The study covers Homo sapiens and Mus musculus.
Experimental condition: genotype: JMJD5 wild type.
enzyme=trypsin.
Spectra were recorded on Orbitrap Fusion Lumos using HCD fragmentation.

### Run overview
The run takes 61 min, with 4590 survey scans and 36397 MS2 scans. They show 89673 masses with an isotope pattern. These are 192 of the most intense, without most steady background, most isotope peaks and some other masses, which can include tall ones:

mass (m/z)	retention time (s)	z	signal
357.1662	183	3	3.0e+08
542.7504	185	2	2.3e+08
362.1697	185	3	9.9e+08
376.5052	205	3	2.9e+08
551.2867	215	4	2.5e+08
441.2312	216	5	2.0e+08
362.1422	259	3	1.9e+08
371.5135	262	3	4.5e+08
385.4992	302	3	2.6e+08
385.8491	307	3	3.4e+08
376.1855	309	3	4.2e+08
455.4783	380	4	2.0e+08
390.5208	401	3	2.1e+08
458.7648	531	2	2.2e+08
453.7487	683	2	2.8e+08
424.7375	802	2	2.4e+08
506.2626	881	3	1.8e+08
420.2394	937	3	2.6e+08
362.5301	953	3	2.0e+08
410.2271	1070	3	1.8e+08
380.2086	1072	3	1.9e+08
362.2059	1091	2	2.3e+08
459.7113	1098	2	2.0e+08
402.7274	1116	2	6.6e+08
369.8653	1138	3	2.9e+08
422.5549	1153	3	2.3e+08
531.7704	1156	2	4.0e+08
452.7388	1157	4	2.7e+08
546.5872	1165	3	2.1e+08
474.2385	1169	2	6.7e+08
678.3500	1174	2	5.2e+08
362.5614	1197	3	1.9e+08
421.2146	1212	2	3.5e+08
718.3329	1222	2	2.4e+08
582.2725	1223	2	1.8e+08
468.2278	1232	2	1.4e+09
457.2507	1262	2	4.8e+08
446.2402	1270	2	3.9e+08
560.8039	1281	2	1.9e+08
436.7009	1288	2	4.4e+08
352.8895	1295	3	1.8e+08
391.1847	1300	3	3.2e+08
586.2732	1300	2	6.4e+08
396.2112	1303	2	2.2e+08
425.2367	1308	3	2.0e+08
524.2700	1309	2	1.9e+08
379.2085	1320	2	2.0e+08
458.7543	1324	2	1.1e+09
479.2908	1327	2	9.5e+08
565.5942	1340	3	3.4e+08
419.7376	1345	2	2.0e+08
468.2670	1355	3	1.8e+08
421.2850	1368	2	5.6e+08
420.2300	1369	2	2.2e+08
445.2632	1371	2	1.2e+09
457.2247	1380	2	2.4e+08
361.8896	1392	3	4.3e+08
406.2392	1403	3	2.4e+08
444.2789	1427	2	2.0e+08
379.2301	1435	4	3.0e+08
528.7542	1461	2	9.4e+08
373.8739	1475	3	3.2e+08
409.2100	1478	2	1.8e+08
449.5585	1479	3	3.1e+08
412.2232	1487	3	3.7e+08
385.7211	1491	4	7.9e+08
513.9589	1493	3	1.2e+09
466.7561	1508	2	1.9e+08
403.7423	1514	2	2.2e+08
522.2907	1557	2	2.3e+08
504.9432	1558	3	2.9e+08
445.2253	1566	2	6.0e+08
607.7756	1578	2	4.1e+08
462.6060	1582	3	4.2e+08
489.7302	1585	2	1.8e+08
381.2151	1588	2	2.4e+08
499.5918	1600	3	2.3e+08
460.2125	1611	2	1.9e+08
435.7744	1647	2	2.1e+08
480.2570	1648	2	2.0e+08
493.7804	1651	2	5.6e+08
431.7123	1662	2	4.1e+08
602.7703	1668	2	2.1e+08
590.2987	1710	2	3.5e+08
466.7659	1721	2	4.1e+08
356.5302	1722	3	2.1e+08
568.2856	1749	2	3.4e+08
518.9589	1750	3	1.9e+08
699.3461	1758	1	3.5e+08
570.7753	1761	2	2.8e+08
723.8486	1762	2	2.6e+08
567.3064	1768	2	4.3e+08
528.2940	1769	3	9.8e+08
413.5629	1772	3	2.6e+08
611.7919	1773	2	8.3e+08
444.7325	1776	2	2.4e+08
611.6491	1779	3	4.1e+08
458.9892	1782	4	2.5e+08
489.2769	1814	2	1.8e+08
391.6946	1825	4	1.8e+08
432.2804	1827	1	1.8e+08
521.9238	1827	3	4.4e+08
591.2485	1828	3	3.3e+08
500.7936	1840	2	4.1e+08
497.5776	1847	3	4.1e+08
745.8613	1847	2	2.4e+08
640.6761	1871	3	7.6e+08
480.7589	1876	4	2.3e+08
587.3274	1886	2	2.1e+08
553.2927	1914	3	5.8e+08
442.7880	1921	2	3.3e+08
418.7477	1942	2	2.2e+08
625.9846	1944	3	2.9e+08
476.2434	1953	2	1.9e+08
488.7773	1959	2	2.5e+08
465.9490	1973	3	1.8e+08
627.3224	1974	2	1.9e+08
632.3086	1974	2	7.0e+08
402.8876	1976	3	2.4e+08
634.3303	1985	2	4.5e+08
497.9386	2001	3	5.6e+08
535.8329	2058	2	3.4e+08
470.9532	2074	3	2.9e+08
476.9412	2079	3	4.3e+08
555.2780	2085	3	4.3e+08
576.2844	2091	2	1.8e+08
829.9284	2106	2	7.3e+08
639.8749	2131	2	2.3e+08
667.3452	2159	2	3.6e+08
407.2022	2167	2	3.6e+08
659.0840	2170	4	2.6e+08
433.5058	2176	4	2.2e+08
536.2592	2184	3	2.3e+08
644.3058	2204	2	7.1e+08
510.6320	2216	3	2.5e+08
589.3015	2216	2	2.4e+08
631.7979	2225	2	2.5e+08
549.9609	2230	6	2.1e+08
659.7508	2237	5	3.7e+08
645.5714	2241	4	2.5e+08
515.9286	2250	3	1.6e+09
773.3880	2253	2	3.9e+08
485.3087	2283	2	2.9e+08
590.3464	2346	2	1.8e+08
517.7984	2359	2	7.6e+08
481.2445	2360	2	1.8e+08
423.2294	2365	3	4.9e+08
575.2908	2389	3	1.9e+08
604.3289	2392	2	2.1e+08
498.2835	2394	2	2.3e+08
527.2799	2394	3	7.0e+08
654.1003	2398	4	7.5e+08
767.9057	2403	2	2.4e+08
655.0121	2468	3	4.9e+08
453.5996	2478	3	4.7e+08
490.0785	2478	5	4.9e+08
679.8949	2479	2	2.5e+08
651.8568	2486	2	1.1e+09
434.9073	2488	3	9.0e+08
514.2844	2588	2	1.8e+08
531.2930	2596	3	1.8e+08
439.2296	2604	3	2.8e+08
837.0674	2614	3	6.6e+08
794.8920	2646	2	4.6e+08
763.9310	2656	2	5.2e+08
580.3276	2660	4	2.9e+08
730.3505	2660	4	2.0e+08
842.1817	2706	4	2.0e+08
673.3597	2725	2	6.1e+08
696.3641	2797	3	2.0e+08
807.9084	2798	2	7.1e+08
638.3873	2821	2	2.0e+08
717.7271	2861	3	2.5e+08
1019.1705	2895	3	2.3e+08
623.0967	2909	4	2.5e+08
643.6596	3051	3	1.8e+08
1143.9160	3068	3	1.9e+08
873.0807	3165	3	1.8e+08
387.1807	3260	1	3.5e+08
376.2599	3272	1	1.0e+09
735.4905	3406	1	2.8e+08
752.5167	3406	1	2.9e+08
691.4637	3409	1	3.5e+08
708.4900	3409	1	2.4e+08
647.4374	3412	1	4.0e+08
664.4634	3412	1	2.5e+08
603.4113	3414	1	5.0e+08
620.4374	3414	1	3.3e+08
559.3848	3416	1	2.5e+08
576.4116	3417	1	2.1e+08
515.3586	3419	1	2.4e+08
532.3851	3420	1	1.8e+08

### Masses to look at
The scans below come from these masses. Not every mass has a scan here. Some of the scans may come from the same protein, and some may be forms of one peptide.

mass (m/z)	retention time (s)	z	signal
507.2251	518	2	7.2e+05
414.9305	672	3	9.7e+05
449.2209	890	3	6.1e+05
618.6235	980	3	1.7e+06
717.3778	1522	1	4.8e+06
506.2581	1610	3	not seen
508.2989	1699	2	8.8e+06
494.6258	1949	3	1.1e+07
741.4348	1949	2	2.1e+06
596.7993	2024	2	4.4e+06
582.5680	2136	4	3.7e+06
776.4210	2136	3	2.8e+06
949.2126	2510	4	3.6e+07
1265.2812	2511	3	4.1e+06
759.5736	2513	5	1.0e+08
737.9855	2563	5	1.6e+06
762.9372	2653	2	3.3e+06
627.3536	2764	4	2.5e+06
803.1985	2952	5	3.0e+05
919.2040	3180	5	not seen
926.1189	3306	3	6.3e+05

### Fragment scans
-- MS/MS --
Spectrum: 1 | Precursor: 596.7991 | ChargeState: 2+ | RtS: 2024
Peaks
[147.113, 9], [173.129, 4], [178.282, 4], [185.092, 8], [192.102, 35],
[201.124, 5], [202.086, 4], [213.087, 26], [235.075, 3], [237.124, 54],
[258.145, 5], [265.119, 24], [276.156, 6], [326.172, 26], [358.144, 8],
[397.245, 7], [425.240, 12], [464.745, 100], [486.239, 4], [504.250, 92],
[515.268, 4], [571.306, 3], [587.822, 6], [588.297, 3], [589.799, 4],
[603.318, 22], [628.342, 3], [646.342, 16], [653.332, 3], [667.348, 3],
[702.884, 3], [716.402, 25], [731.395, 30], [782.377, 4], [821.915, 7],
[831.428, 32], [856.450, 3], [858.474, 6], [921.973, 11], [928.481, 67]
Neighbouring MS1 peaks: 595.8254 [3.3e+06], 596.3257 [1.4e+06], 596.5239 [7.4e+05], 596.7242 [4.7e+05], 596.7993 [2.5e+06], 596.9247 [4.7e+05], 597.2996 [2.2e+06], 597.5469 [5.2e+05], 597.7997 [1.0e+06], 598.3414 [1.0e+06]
Proposed peptide: YTPDIVPMEK
Confidence in the match: firm
Could also be: none
Protein: GATOR2 complex protein MIOS (MIOS, Q9NXC5)
Peak identities: y1 (147.113) | y2 (276.156) | y4 (504.250) | y5 (603.318) | y6 (716.402) | y7 (831.428) | y8 (928.481) | y8²⁺ (464.745) | y9²⁺ (515.268) | b2 (265.119) | y2-H2O (258.145) | y4-H2O (486.239) | a2 (237.124) | int(PD-CO) (185.092) | int(PD) (213.087) | int(PDI) (326.172) | int(PME) (358.144) | int(PDIV) (425.240) | int(PDIVPM) (653.332)

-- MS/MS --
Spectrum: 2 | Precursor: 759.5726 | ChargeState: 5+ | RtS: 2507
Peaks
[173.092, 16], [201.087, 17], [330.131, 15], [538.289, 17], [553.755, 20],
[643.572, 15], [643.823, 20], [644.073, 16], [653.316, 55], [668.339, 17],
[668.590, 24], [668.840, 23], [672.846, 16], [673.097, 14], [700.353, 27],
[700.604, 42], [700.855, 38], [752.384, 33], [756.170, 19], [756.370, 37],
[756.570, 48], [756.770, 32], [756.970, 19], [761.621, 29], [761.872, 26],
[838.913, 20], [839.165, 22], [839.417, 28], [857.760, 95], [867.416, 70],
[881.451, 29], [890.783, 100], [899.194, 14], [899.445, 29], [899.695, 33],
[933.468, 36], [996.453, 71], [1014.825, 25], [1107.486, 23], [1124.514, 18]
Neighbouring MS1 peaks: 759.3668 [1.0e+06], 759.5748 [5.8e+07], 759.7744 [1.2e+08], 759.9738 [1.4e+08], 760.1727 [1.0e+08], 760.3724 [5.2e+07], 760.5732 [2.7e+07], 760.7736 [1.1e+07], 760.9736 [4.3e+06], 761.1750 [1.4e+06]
Proposed peptide: AEELHYPLGERRSDYDREALLGVQEDVDEYVK
Confidence in the match: good
Could also be: none
Protein: Reticulocalbin-2 (RCN2, Q14257)
Peak identities: y4 (538.289) | y5 (653.316) | y6 (752.384) | y7 (867.416) | y8 (996.453) | y9 (1124.514) | b2 (201.087) | b3 (330.131) | b22³⁺ (857.760) | b23³⁺ (890.783) | b24³⁺ (933.468) | b26³⁺ (1014.825) | y9-NH3 (1107.486) | y9-H2O²⁺ (553.755) | a2 (173.092) | precursor-NH3⁵⁺ (756.170) | precursor-NH3⁵⁺ 13C (756.370) | precursor-NH3⁵⁺ 13C2 (756.570) | precursor-NH3⁵⁺ 13C3 (756.770)

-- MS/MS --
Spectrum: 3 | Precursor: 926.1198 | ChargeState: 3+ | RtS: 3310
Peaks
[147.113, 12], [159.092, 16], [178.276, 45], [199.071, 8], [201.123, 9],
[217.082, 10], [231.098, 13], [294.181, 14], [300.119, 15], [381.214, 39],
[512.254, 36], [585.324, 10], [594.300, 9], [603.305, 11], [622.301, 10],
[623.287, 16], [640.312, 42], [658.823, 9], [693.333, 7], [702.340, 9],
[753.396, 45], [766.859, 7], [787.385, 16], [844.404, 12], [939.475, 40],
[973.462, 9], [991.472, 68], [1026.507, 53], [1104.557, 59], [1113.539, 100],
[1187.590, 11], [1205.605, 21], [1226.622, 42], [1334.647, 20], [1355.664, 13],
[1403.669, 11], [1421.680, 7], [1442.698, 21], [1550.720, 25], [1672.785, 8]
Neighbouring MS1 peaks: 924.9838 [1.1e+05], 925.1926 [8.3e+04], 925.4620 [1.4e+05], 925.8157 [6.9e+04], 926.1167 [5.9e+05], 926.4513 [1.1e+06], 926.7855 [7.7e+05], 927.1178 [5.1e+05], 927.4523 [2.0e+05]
Proposed peptide: KIDLDSDGFLTESELSSWIQMSFK
Confidence in the match: firm
Could also be: none
Protein: Reticulocalbin-2 (RCN2, Q14257)
Peak identities: y1 (147.113) | y2 (294.181) | y3 (381.214) | y4 (512.254) | y5 (640.312) | y6 (753.396) | y7 (939.475) | y8 (1026.507) | y9 (1113.539) | y10 (1226.622) | y11 (1355.664) | y12 (1442.698) | y14 (1672.785) | b5 (585.324) | b7 (787.385) | b8 (844.404) | b9 (991.472) | b10 (1104.557) | b11 (1205.605) | b11²⁺ (603.305) | b12 (1334.647) | b13 (1421.680) | b14 (1550.720) | y5-H2O (622.301) | y5-NH3 (623.287) | b9-H2O (973.462) | b11-H2O (1187.590) | b11-H2O²⁺ (594.300) | b12-H2O²⁺ (658.823) | b13-H2O (1403.669) | b13-H2O²⁺ (702.340) | b14-H2O²⁺ (766.859) | int(ES-H2O) (199.071) | int(LS) (201.123) | int(ES) (217.082) | int(TE) (231.098) | Imm-W (159.092)

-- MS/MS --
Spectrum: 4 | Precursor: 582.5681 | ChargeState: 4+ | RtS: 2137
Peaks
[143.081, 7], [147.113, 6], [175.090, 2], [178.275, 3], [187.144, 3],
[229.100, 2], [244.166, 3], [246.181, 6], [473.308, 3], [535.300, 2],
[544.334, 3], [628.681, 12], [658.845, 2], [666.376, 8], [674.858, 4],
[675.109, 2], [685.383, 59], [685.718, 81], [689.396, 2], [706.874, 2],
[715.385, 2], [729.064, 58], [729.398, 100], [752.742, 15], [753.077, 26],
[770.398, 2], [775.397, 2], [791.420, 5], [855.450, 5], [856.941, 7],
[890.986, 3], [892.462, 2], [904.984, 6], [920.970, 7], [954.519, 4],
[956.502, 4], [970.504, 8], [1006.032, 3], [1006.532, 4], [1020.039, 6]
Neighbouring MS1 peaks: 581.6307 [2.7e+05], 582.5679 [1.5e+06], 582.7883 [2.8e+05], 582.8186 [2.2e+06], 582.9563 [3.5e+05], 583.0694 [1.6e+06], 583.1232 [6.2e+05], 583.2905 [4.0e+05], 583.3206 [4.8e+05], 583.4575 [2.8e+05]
Proposed peptide: AAMGLGARGLLLSRENEDQVVK
Confidence in the match: good
Could also be: none
Protein: 2-hydroxyacyl-CoA lyase 2 (ILVBL, A1L0T0)
Peak identities: y1 (147.113) | y2 (246.181) | y4 (473.308) | y11²⁺ (658.845) | y12²⁺ (715.385) | y17³⁺ (628.681) | y18³⁺ (666.376) | y19³⁺ (685.383) | y20³⁺ (729.064) | y21³⁺ (752.742) | b2 (143.081) | y12-NH3²⁺ (706.874) | y19³⁺ 13C (685.718) | y20³⁺ 13C (729.398) | y21³⁺ 13C (753.077)

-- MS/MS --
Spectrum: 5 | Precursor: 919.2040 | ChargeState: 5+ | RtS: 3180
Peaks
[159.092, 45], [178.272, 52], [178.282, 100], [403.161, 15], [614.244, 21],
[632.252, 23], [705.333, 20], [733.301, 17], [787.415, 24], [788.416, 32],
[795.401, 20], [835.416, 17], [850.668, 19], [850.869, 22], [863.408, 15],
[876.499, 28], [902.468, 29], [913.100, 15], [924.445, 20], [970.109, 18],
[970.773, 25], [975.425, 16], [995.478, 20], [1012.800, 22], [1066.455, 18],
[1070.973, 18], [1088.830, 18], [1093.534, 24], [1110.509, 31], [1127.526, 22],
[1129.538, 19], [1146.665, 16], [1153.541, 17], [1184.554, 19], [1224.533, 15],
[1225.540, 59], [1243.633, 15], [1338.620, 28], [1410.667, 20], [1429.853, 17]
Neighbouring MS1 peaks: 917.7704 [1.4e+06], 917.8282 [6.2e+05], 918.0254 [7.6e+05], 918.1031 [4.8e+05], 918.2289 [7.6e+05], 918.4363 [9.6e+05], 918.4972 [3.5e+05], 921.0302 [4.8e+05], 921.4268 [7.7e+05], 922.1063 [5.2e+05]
Proposed peptide: NSDDTVTWDEYNIQMYDRVIDFDENTALDDAEEESFRK selected as M+3
Confidence in the match: fair
Could also be: NSDDTVTWDEYNIQMYDRVIDFDEN[+0.9840]TALDDAEEESFRK selected as M+2 (speculative)
Protein: Reticulocalbin-2 (RCN2, Q14257)
Peak identities, taking the likeliest candidate: y6 (795.401) | y7 (924.445) | y8 (995.478) | y9 (1110.509) | y10 (1225.540) | y11 (1338.620) | y12²⁺ (705.333) | y24³⁺ (970.109) | y25³⁺ (1012.800) | b6 (632.252) | b7 (733.301) | b6-H2O (614.244) | int(TWD) (403.161) | Imm-W (159.092)

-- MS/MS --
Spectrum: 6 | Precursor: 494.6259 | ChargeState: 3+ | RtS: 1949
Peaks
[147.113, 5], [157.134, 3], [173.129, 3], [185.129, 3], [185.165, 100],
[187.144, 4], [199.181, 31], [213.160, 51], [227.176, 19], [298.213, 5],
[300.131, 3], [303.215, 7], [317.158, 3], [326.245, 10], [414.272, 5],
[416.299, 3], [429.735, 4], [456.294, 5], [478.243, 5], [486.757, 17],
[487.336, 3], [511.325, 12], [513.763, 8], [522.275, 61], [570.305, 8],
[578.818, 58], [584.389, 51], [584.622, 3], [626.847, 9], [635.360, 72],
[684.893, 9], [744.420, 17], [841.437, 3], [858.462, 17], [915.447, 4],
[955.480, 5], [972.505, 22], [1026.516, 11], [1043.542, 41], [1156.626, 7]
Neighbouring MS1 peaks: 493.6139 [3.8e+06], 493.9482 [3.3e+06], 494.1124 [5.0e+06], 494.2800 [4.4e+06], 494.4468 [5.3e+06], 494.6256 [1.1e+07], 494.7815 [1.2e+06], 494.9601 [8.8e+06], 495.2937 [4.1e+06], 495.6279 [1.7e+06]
Proposed peptide: LVILANNC[+57.0215]PALRK
Confidence in the match: firm
Could also be: none
Protein: Large ribosomal subunit protein eL30 (RPL30, P62888)
Peak identities: y1 (147.113) | y2 (303.215) | y3 (416.299) | y4 (487.336) | y5 (584.389) | y6 (744.420) | y7 (858.462) | y7²⁺ (429.735) | y8 (972.505) | y8²⁺ (486.757) | y9 (1043.542) | y9²⁺ (522.275) | y10 (1156.626) | y10²⁺ (578.818) | y11²⁺ (635.360) | y12²⁺ (684.893) | b2 (213.160) | b3 (326.245) | y7-NH3 (841.437) | y8-NH3 (955.480) | y8-NH3²⁺ (478.243) | y9-NH3 (1026.516) | y9-NH3²⁺ (513.763) | y10-NH3²⁺ (570.305) | y11-NH3²⁺ (626.847) | a2 (185.165) | int(LA-CO) (157.134) | int(LA) (185.129) | int(IL-CO) (199.181) | int(IL) (227.176) | int(ILA) (298.213) | int(ANN) (300.131)

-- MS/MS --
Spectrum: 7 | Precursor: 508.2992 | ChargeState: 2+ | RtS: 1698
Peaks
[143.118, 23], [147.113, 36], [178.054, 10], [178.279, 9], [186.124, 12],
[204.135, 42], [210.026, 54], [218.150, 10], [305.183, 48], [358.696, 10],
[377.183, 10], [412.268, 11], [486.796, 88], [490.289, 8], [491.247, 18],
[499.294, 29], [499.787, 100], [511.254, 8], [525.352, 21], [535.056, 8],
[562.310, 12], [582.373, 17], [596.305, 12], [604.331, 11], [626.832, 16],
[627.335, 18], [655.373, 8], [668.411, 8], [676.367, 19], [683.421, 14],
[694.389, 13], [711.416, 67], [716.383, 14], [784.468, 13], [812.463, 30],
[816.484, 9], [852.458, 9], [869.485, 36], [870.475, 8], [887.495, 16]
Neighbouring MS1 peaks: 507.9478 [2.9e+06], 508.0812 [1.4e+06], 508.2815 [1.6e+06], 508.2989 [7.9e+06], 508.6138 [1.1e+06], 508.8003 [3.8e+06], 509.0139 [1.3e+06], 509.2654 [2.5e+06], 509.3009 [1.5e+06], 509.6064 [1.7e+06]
Proposed peptide: [+43.0058]-RVLLGETGK
Confidence in the match: good
Could also be: none
Protein: Small ribosomal subunit protein uS17 (RPS11, P62280)
Peak identities: y1 (147.113) | y2 (204.135) | y3 (305.183) | y5 (491.247) | y6 (604.331) | y8 (816.484) | b3 (412.268) | b4 (525.352) | b5 (582.373) | b6 (711.416) | b7 (812.463) | b8 (869.485) | y2-H2O (186.124) | b6-NH3 (694.389) | b8-NH3 (852.458) | a6 (683.421) | a7 (784.468) | precursor-H2O²⁺ (499.294) | precursor-NH3²⁺ (499.787)

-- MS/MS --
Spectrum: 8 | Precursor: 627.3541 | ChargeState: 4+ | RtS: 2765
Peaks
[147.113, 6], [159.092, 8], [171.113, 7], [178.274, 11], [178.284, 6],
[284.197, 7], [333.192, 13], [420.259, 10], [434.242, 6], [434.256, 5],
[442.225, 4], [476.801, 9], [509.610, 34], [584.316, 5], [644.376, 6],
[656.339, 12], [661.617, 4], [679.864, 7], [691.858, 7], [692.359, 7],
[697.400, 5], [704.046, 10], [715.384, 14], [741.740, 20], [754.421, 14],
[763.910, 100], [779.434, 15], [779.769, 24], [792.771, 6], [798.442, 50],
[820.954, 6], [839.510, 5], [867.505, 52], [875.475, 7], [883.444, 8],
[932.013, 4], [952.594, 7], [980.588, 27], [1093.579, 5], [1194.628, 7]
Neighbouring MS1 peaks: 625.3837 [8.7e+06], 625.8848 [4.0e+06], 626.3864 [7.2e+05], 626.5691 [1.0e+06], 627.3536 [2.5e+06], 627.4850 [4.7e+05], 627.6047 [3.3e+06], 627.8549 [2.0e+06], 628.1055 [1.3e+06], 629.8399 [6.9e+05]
Proposed peptide: LGLINREALPAFRPEANPLTWK
Confidence in the match: firm
Could also be: none
Protein: Alpha-aminoadipic semialdehyde synthase, mitochondrial (AASS, Q9UDR5)
Peak identities: y1 (147.113) | y2 (333.192) | y3 (434.242) | y5 (644.376) | y11²⁺ (679.864) | y12²⁺ (715.384) | y13²⁺ (763.910) | y13³⁺ (509.610) | y18³⁺ (704.046) | y19³⁺ (741.740) | y20³⁺ (779.434) | y21³⁺ (798.442) | b2 (171.113) | b3 (284.197) | b8 (867.505) | b8²⁺ (434.256) | b9 (980.588) | b17²⁺ (932.013) | y10-NH3 (1194.628) | a8 (839.510) | a9 (952.594) | Imm-W (159.092) | y20³⁺ 13C (779.769)

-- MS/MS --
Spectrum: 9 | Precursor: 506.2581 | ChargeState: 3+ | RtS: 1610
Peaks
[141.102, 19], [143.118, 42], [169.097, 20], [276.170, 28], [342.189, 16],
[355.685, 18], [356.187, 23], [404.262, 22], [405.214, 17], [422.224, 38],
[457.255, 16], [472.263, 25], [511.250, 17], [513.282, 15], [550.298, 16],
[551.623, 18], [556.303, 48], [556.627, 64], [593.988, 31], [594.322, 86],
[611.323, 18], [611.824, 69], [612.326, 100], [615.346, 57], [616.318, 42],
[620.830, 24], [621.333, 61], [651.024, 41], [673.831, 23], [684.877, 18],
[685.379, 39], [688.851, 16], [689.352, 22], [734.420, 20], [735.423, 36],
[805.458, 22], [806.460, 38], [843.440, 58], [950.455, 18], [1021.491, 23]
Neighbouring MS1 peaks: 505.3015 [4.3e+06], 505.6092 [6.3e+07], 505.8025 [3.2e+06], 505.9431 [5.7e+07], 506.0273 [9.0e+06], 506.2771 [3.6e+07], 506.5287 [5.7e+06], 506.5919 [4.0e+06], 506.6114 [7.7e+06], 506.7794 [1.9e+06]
Proposed peptide: GLDPLASEDTSRQK
Confidence in the match: good
Could also be: none
Protein: Outer kinetochore KNL1 complex subunit ZWINT (ZWINT, O95229)
Peak identities: y8 (950.455) | y9 (1021.491) | y9²⁺ (511.250) | y11²⁺ (616.318) | y12²⁺ (673.831) | a2 (143.118)
Likely co-fragmented peptide: FKEPAHALAFQQK [z=3] - b2 (276.170) | b3 (405.214) | y4 (550.298) | y5 (621.333) | y6 (734.420) | y7 (805.458)

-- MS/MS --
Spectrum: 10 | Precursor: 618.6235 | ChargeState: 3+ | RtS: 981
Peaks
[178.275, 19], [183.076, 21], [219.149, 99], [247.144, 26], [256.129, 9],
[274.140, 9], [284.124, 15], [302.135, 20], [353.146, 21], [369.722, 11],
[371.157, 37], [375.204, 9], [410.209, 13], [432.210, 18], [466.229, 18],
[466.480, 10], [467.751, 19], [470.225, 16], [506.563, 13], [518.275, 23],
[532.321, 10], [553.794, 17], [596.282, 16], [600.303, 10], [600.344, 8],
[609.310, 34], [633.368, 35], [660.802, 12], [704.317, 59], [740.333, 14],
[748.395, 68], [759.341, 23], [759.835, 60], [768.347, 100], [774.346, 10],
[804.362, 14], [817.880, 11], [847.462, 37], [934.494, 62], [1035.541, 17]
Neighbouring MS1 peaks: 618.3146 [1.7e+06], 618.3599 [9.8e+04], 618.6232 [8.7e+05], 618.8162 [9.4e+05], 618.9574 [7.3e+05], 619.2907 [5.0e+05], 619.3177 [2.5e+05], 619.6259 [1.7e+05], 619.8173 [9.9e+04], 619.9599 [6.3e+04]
Proposed peptide: no reliable match

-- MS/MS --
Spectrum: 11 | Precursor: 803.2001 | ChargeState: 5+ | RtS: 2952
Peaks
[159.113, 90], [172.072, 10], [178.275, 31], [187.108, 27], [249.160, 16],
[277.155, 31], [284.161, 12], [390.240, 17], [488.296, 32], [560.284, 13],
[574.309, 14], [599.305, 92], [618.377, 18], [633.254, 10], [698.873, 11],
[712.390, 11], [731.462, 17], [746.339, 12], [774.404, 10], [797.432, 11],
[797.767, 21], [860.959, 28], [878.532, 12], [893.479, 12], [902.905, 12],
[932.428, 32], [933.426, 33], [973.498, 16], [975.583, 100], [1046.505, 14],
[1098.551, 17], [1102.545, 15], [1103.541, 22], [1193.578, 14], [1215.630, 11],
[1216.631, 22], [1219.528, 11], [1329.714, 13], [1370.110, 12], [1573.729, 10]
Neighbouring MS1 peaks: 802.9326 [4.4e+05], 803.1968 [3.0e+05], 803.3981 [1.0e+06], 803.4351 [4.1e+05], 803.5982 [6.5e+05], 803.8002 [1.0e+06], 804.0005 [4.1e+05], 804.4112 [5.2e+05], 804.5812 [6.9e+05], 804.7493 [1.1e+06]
Proposed peptide: SVTSLC[+57.0215]APEYENIRHYEEIPEYENLPFIMAIRK
Confidence in the match: tentative
Could also be: none
Protein: FYVE, RhoGEF and PH domain-containing protein 6 (FGD6, Q6ZV73), if the peptide is right
Peak identities: y5 (618.377) | y6 (731.462) | y7 (878.532) | y8 (975.583) | y8²⁺ (488.296) | y14²⁺ (860.959) | y14³⁺ (574.309) | y26³⁺ (1098.551) | b2 (187.108) | b11-H2O (1219.528) | a2 (159.113) | int(PEYEN) (633.254) | int(PEYENI) (746.339)

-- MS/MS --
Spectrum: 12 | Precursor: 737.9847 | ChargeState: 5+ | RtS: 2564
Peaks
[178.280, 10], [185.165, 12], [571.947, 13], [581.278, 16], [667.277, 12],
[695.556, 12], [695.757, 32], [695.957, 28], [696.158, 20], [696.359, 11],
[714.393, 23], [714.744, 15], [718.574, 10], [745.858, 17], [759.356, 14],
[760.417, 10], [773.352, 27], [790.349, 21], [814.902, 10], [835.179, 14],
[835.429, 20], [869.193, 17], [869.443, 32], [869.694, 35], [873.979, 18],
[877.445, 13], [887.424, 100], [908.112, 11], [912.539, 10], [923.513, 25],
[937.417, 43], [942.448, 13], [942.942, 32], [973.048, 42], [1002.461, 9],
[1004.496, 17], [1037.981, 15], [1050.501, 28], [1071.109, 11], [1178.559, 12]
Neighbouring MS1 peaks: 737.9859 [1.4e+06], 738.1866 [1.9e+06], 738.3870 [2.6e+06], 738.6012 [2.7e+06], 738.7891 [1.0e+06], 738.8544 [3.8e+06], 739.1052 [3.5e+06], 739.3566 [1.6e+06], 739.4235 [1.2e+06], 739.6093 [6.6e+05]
Proposed peptide: VLHDAQQQC[+57.0215]RDGHPVVVNILIGRTDFRDGSIAV
Confidence in the match: tentative
Could also be: none
Protein: 2-hydroxyacyl-CoA lyase 2 (ILVBL, A1L0T0), if the peptide is right
Peak identities: y14²⁺ (760.417) | y16²⁺ (873.979) | y17²⁺ (923.513) | y18²⁺ (973.048) | y20²⁺ (1071.109) | y31⁵⁺ (695.556) | b13²⁺ (773.352) | b15³⁺ (581.278) | a2 (185.165) | y31⁵⁺ 13C (695.757) | y31⁵⁺ 13C2 (695.957) | y31⁵⁺ 13C3 (696.158)

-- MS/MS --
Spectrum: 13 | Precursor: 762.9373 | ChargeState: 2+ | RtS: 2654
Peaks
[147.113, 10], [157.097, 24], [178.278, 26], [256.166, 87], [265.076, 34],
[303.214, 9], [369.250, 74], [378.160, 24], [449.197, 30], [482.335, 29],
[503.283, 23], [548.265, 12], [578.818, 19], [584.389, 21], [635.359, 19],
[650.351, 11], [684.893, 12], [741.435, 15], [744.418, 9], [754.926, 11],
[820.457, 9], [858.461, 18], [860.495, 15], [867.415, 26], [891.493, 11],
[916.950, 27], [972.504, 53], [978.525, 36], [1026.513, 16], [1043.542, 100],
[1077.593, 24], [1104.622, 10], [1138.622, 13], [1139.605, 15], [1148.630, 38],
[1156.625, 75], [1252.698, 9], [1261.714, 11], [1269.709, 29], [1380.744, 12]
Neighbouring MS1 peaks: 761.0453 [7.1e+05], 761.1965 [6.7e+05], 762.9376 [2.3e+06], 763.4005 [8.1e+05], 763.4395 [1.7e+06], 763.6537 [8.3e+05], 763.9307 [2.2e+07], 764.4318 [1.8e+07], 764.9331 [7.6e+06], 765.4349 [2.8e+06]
Relative to scan 6, the neutral mass is about 43.00 Da heavier. The peaks in common include that scan's y6, y7, y8, y9, y10, y10²⁺, y11²⁺ and y12²⁺. Shifted by that mass: scan 6's b2 to 256.166, b3 to 369.250.
Proposed peptide: [+43.0058]-LVILANNC[+57.0215]PALRK
Confidence in the match: good
Could also be: none
Protein: Large ribosomal subunit protein eL30 (RPL30, P62888)
Peak identities: y1 (147.113) | y2 (303.214) | y5 (584.389) | y6 (744.418) | y7 (858.461) | y8 (972.504) | y9 (1043.542) | y10 (1156.625) | y10²⁺ (578.818) | y11 (1269.709) | y11²⁺ (635.359) | y12²⁺ (684.893) | b1 (157.097) | b2 (256.166) | b3 (369.250) | b4 (482.335) | y9-NH3 (1026.513) | y10-NH3 (1139.605)

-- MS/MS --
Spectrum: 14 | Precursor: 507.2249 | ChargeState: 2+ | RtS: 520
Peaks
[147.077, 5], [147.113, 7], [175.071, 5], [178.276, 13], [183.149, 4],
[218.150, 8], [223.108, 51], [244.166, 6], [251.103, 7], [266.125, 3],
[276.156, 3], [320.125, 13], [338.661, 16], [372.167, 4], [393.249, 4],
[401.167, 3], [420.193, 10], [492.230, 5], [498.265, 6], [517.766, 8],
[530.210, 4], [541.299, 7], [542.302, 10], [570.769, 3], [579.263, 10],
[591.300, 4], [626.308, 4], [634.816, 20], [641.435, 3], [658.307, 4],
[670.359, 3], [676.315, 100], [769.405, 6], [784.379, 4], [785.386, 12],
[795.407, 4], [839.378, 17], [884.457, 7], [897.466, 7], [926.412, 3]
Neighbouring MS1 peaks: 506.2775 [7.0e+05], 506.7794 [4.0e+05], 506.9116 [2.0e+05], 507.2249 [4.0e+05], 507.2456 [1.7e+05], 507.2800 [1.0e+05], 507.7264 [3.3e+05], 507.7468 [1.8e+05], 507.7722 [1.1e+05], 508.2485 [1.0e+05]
Proposed peptide: SSYPSSEEK
Confidence in the match: firm
Could also be: none
Protein: FYVE, RhoGEF and PH domain-containing protein 6 (FGD6, Q6ZV73)
Peak identities: y1 (147.113) | y2 (276.156) | y4 (492.230) | y5 (579.263) | y6 (676.315) | y6²⁺ (338.661) | y7 (839.378) | y7²⁺ (420.193) | y8 (926.412) | b2 (175.071) | y6-H2O (658.307) | b3-H2O (320.125) | a2 (147.077) | int(SY-CO) (223.108) | int(SY) (251.103) | int(PSSE) (401.167) | int(PSSEE) (530.210)

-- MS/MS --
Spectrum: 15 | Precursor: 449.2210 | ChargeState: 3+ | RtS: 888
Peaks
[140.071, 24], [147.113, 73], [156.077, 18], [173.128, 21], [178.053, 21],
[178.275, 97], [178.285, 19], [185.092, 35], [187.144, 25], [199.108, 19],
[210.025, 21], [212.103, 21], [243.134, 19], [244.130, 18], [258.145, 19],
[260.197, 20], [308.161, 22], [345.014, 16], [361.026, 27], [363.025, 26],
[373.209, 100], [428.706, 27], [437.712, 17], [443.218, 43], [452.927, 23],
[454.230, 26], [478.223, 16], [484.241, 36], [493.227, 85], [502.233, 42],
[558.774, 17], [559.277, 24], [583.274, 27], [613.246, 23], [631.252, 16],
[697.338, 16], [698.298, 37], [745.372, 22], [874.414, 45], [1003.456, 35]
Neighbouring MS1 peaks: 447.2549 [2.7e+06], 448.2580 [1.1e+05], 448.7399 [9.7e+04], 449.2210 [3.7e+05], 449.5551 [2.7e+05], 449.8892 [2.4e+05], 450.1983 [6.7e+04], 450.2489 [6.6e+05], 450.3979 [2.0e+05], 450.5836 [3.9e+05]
Proposed peptide: QTIEEDKEPEK
Confidence in the match: firm
Could also be: none
Protein: Protein PALS1 (PALS1, Q8N3R9)
Peak identities: y1 (147.113) | y3 (373.209) | y6 (745.372) | y7 (874.414) | y7²⁺ (437.712) | y8 (1003.456) | y8²⁺ (502.233) | y9²⁺ (558.774) | y2-H2O (258.145) | y4-H2O (484.241) | y7-H2O²⁺ (428.706) | y8-H2O²⁺ (493.227) | b2-H2O (212.103) | b4-H2O (454.230) | b5-H2O (583.274) | b6-H2O (698.298) | b8-H2O²⁺ (478.223) | precursor-H2O³⁺ (443.218) | int(IE) (243.134) | int(DK) (244.130)

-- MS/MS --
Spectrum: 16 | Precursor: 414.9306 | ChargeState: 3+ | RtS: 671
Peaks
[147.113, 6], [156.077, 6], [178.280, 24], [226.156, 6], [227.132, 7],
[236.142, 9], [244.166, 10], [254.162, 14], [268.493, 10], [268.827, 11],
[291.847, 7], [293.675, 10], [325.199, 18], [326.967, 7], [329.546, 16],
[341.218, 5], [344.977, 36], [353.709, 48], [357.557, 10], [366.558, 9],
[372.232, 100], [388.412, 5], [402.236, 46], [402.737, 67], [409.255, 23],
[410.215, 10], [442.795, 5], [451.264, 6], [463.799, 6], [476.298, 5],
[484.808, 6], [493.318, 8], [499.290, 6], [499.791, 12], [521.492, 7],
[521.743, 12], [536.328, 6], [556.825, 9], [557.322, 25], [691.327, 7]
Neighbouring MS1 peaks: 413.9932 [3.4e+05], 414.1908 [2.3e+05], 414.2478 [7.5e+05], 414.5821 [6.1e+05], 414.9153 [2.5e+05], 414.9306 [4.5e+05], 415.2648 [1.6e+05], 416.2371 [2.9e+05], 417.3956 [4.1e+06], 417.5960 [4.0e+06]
Proposed peptide: TRTARLLRQK
Confidence in the match: fair
Could also be: none
Protein: FYVE, RhoGEF and PH domain-containing protein 6 (FGD6, Q6ZV73), if the peptide is right
Peak identities: y1 (147.113) | y7²⁺ (442.795) | y8²⁺ (493.318) | b5²⁺ (293.675) | b8²⁺ (484.808) | b8-NH3²⁺ (476.298) | precursor-NH3³⁺ (409.255)

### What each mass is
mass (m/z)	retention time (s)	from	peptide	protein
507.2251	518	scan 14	SSYPSSEEK	FGD6
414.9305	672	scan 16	TRTARLLRQK (uncertain)	FGD6, if the peptide is right
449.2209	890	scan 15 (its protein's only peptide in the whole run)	QTIEEDKEPEK	PALS1 (rests on one peptide)
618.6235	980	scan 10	not assigned	-
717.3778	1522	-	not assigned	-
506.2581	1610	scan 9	GLDPLASEDTSRQK	ZWINT
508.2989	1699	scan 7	[+43.0058]-RVLLGETGK	RPS11
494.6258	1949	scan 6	LVILANNC[+57.0215]PALRK	RPL30
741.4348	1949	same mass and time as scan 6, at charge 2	LVILANNC[+57.0215]PALRK	RPL30
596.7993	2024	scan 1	YTPDIVPMEK	MIOS
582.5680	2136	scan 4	AAMGLGARGLLLSRENEDQVVK	ILVBL
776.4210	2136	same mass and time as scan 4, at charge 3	AAMGLGARGLLLSRENEDQVVK	ILVBL
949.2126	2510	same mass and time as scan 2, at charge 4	AEELHYPLGERRSDYDREALLGVQEDVDEYVK	RCN2
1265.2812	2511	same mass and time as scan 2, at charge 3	AEELHYPLGERRSDYDREALLGVQEDVDEYVK	RCN2
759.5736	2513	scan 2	AEELHYPLGERRSDYDREALLGVQEDVDEYVK	RCN2
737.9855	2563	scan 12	VLHDAQQQC[+57.0215]RDGHPVVVNILIGRTDFRDGSIAV (uncertain)	ILVBL, if the peptide is right
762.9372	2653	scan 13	[+43.0058]-LVILANNC[+57.0215]PALRK	RPL30
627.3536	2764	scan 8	LGLINREALPAFRPEANPLTWK	AASS
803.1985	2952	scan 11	SVTSLC[+57.0215]APEYENIRHYEEIPEYENLPFIMAIRK (uncertain)	FGD6, if the peptide is right
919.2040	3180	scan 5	NSDDTVTWDEYNIQMYDRVIDFDENTALDDAEEESFRK selected as M+3 (uncertain)	RCN2
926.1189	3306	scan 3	KIDLDSDGFLTESELSSWIQMSFK	RCN2

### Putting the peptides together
- Scans 2, 3 and 5: 3 peptides of Reticulocalbin-2 (RCN2, Q14257). These scans cover residues 25-56, 72-95 and 112-149 of its 317 residues.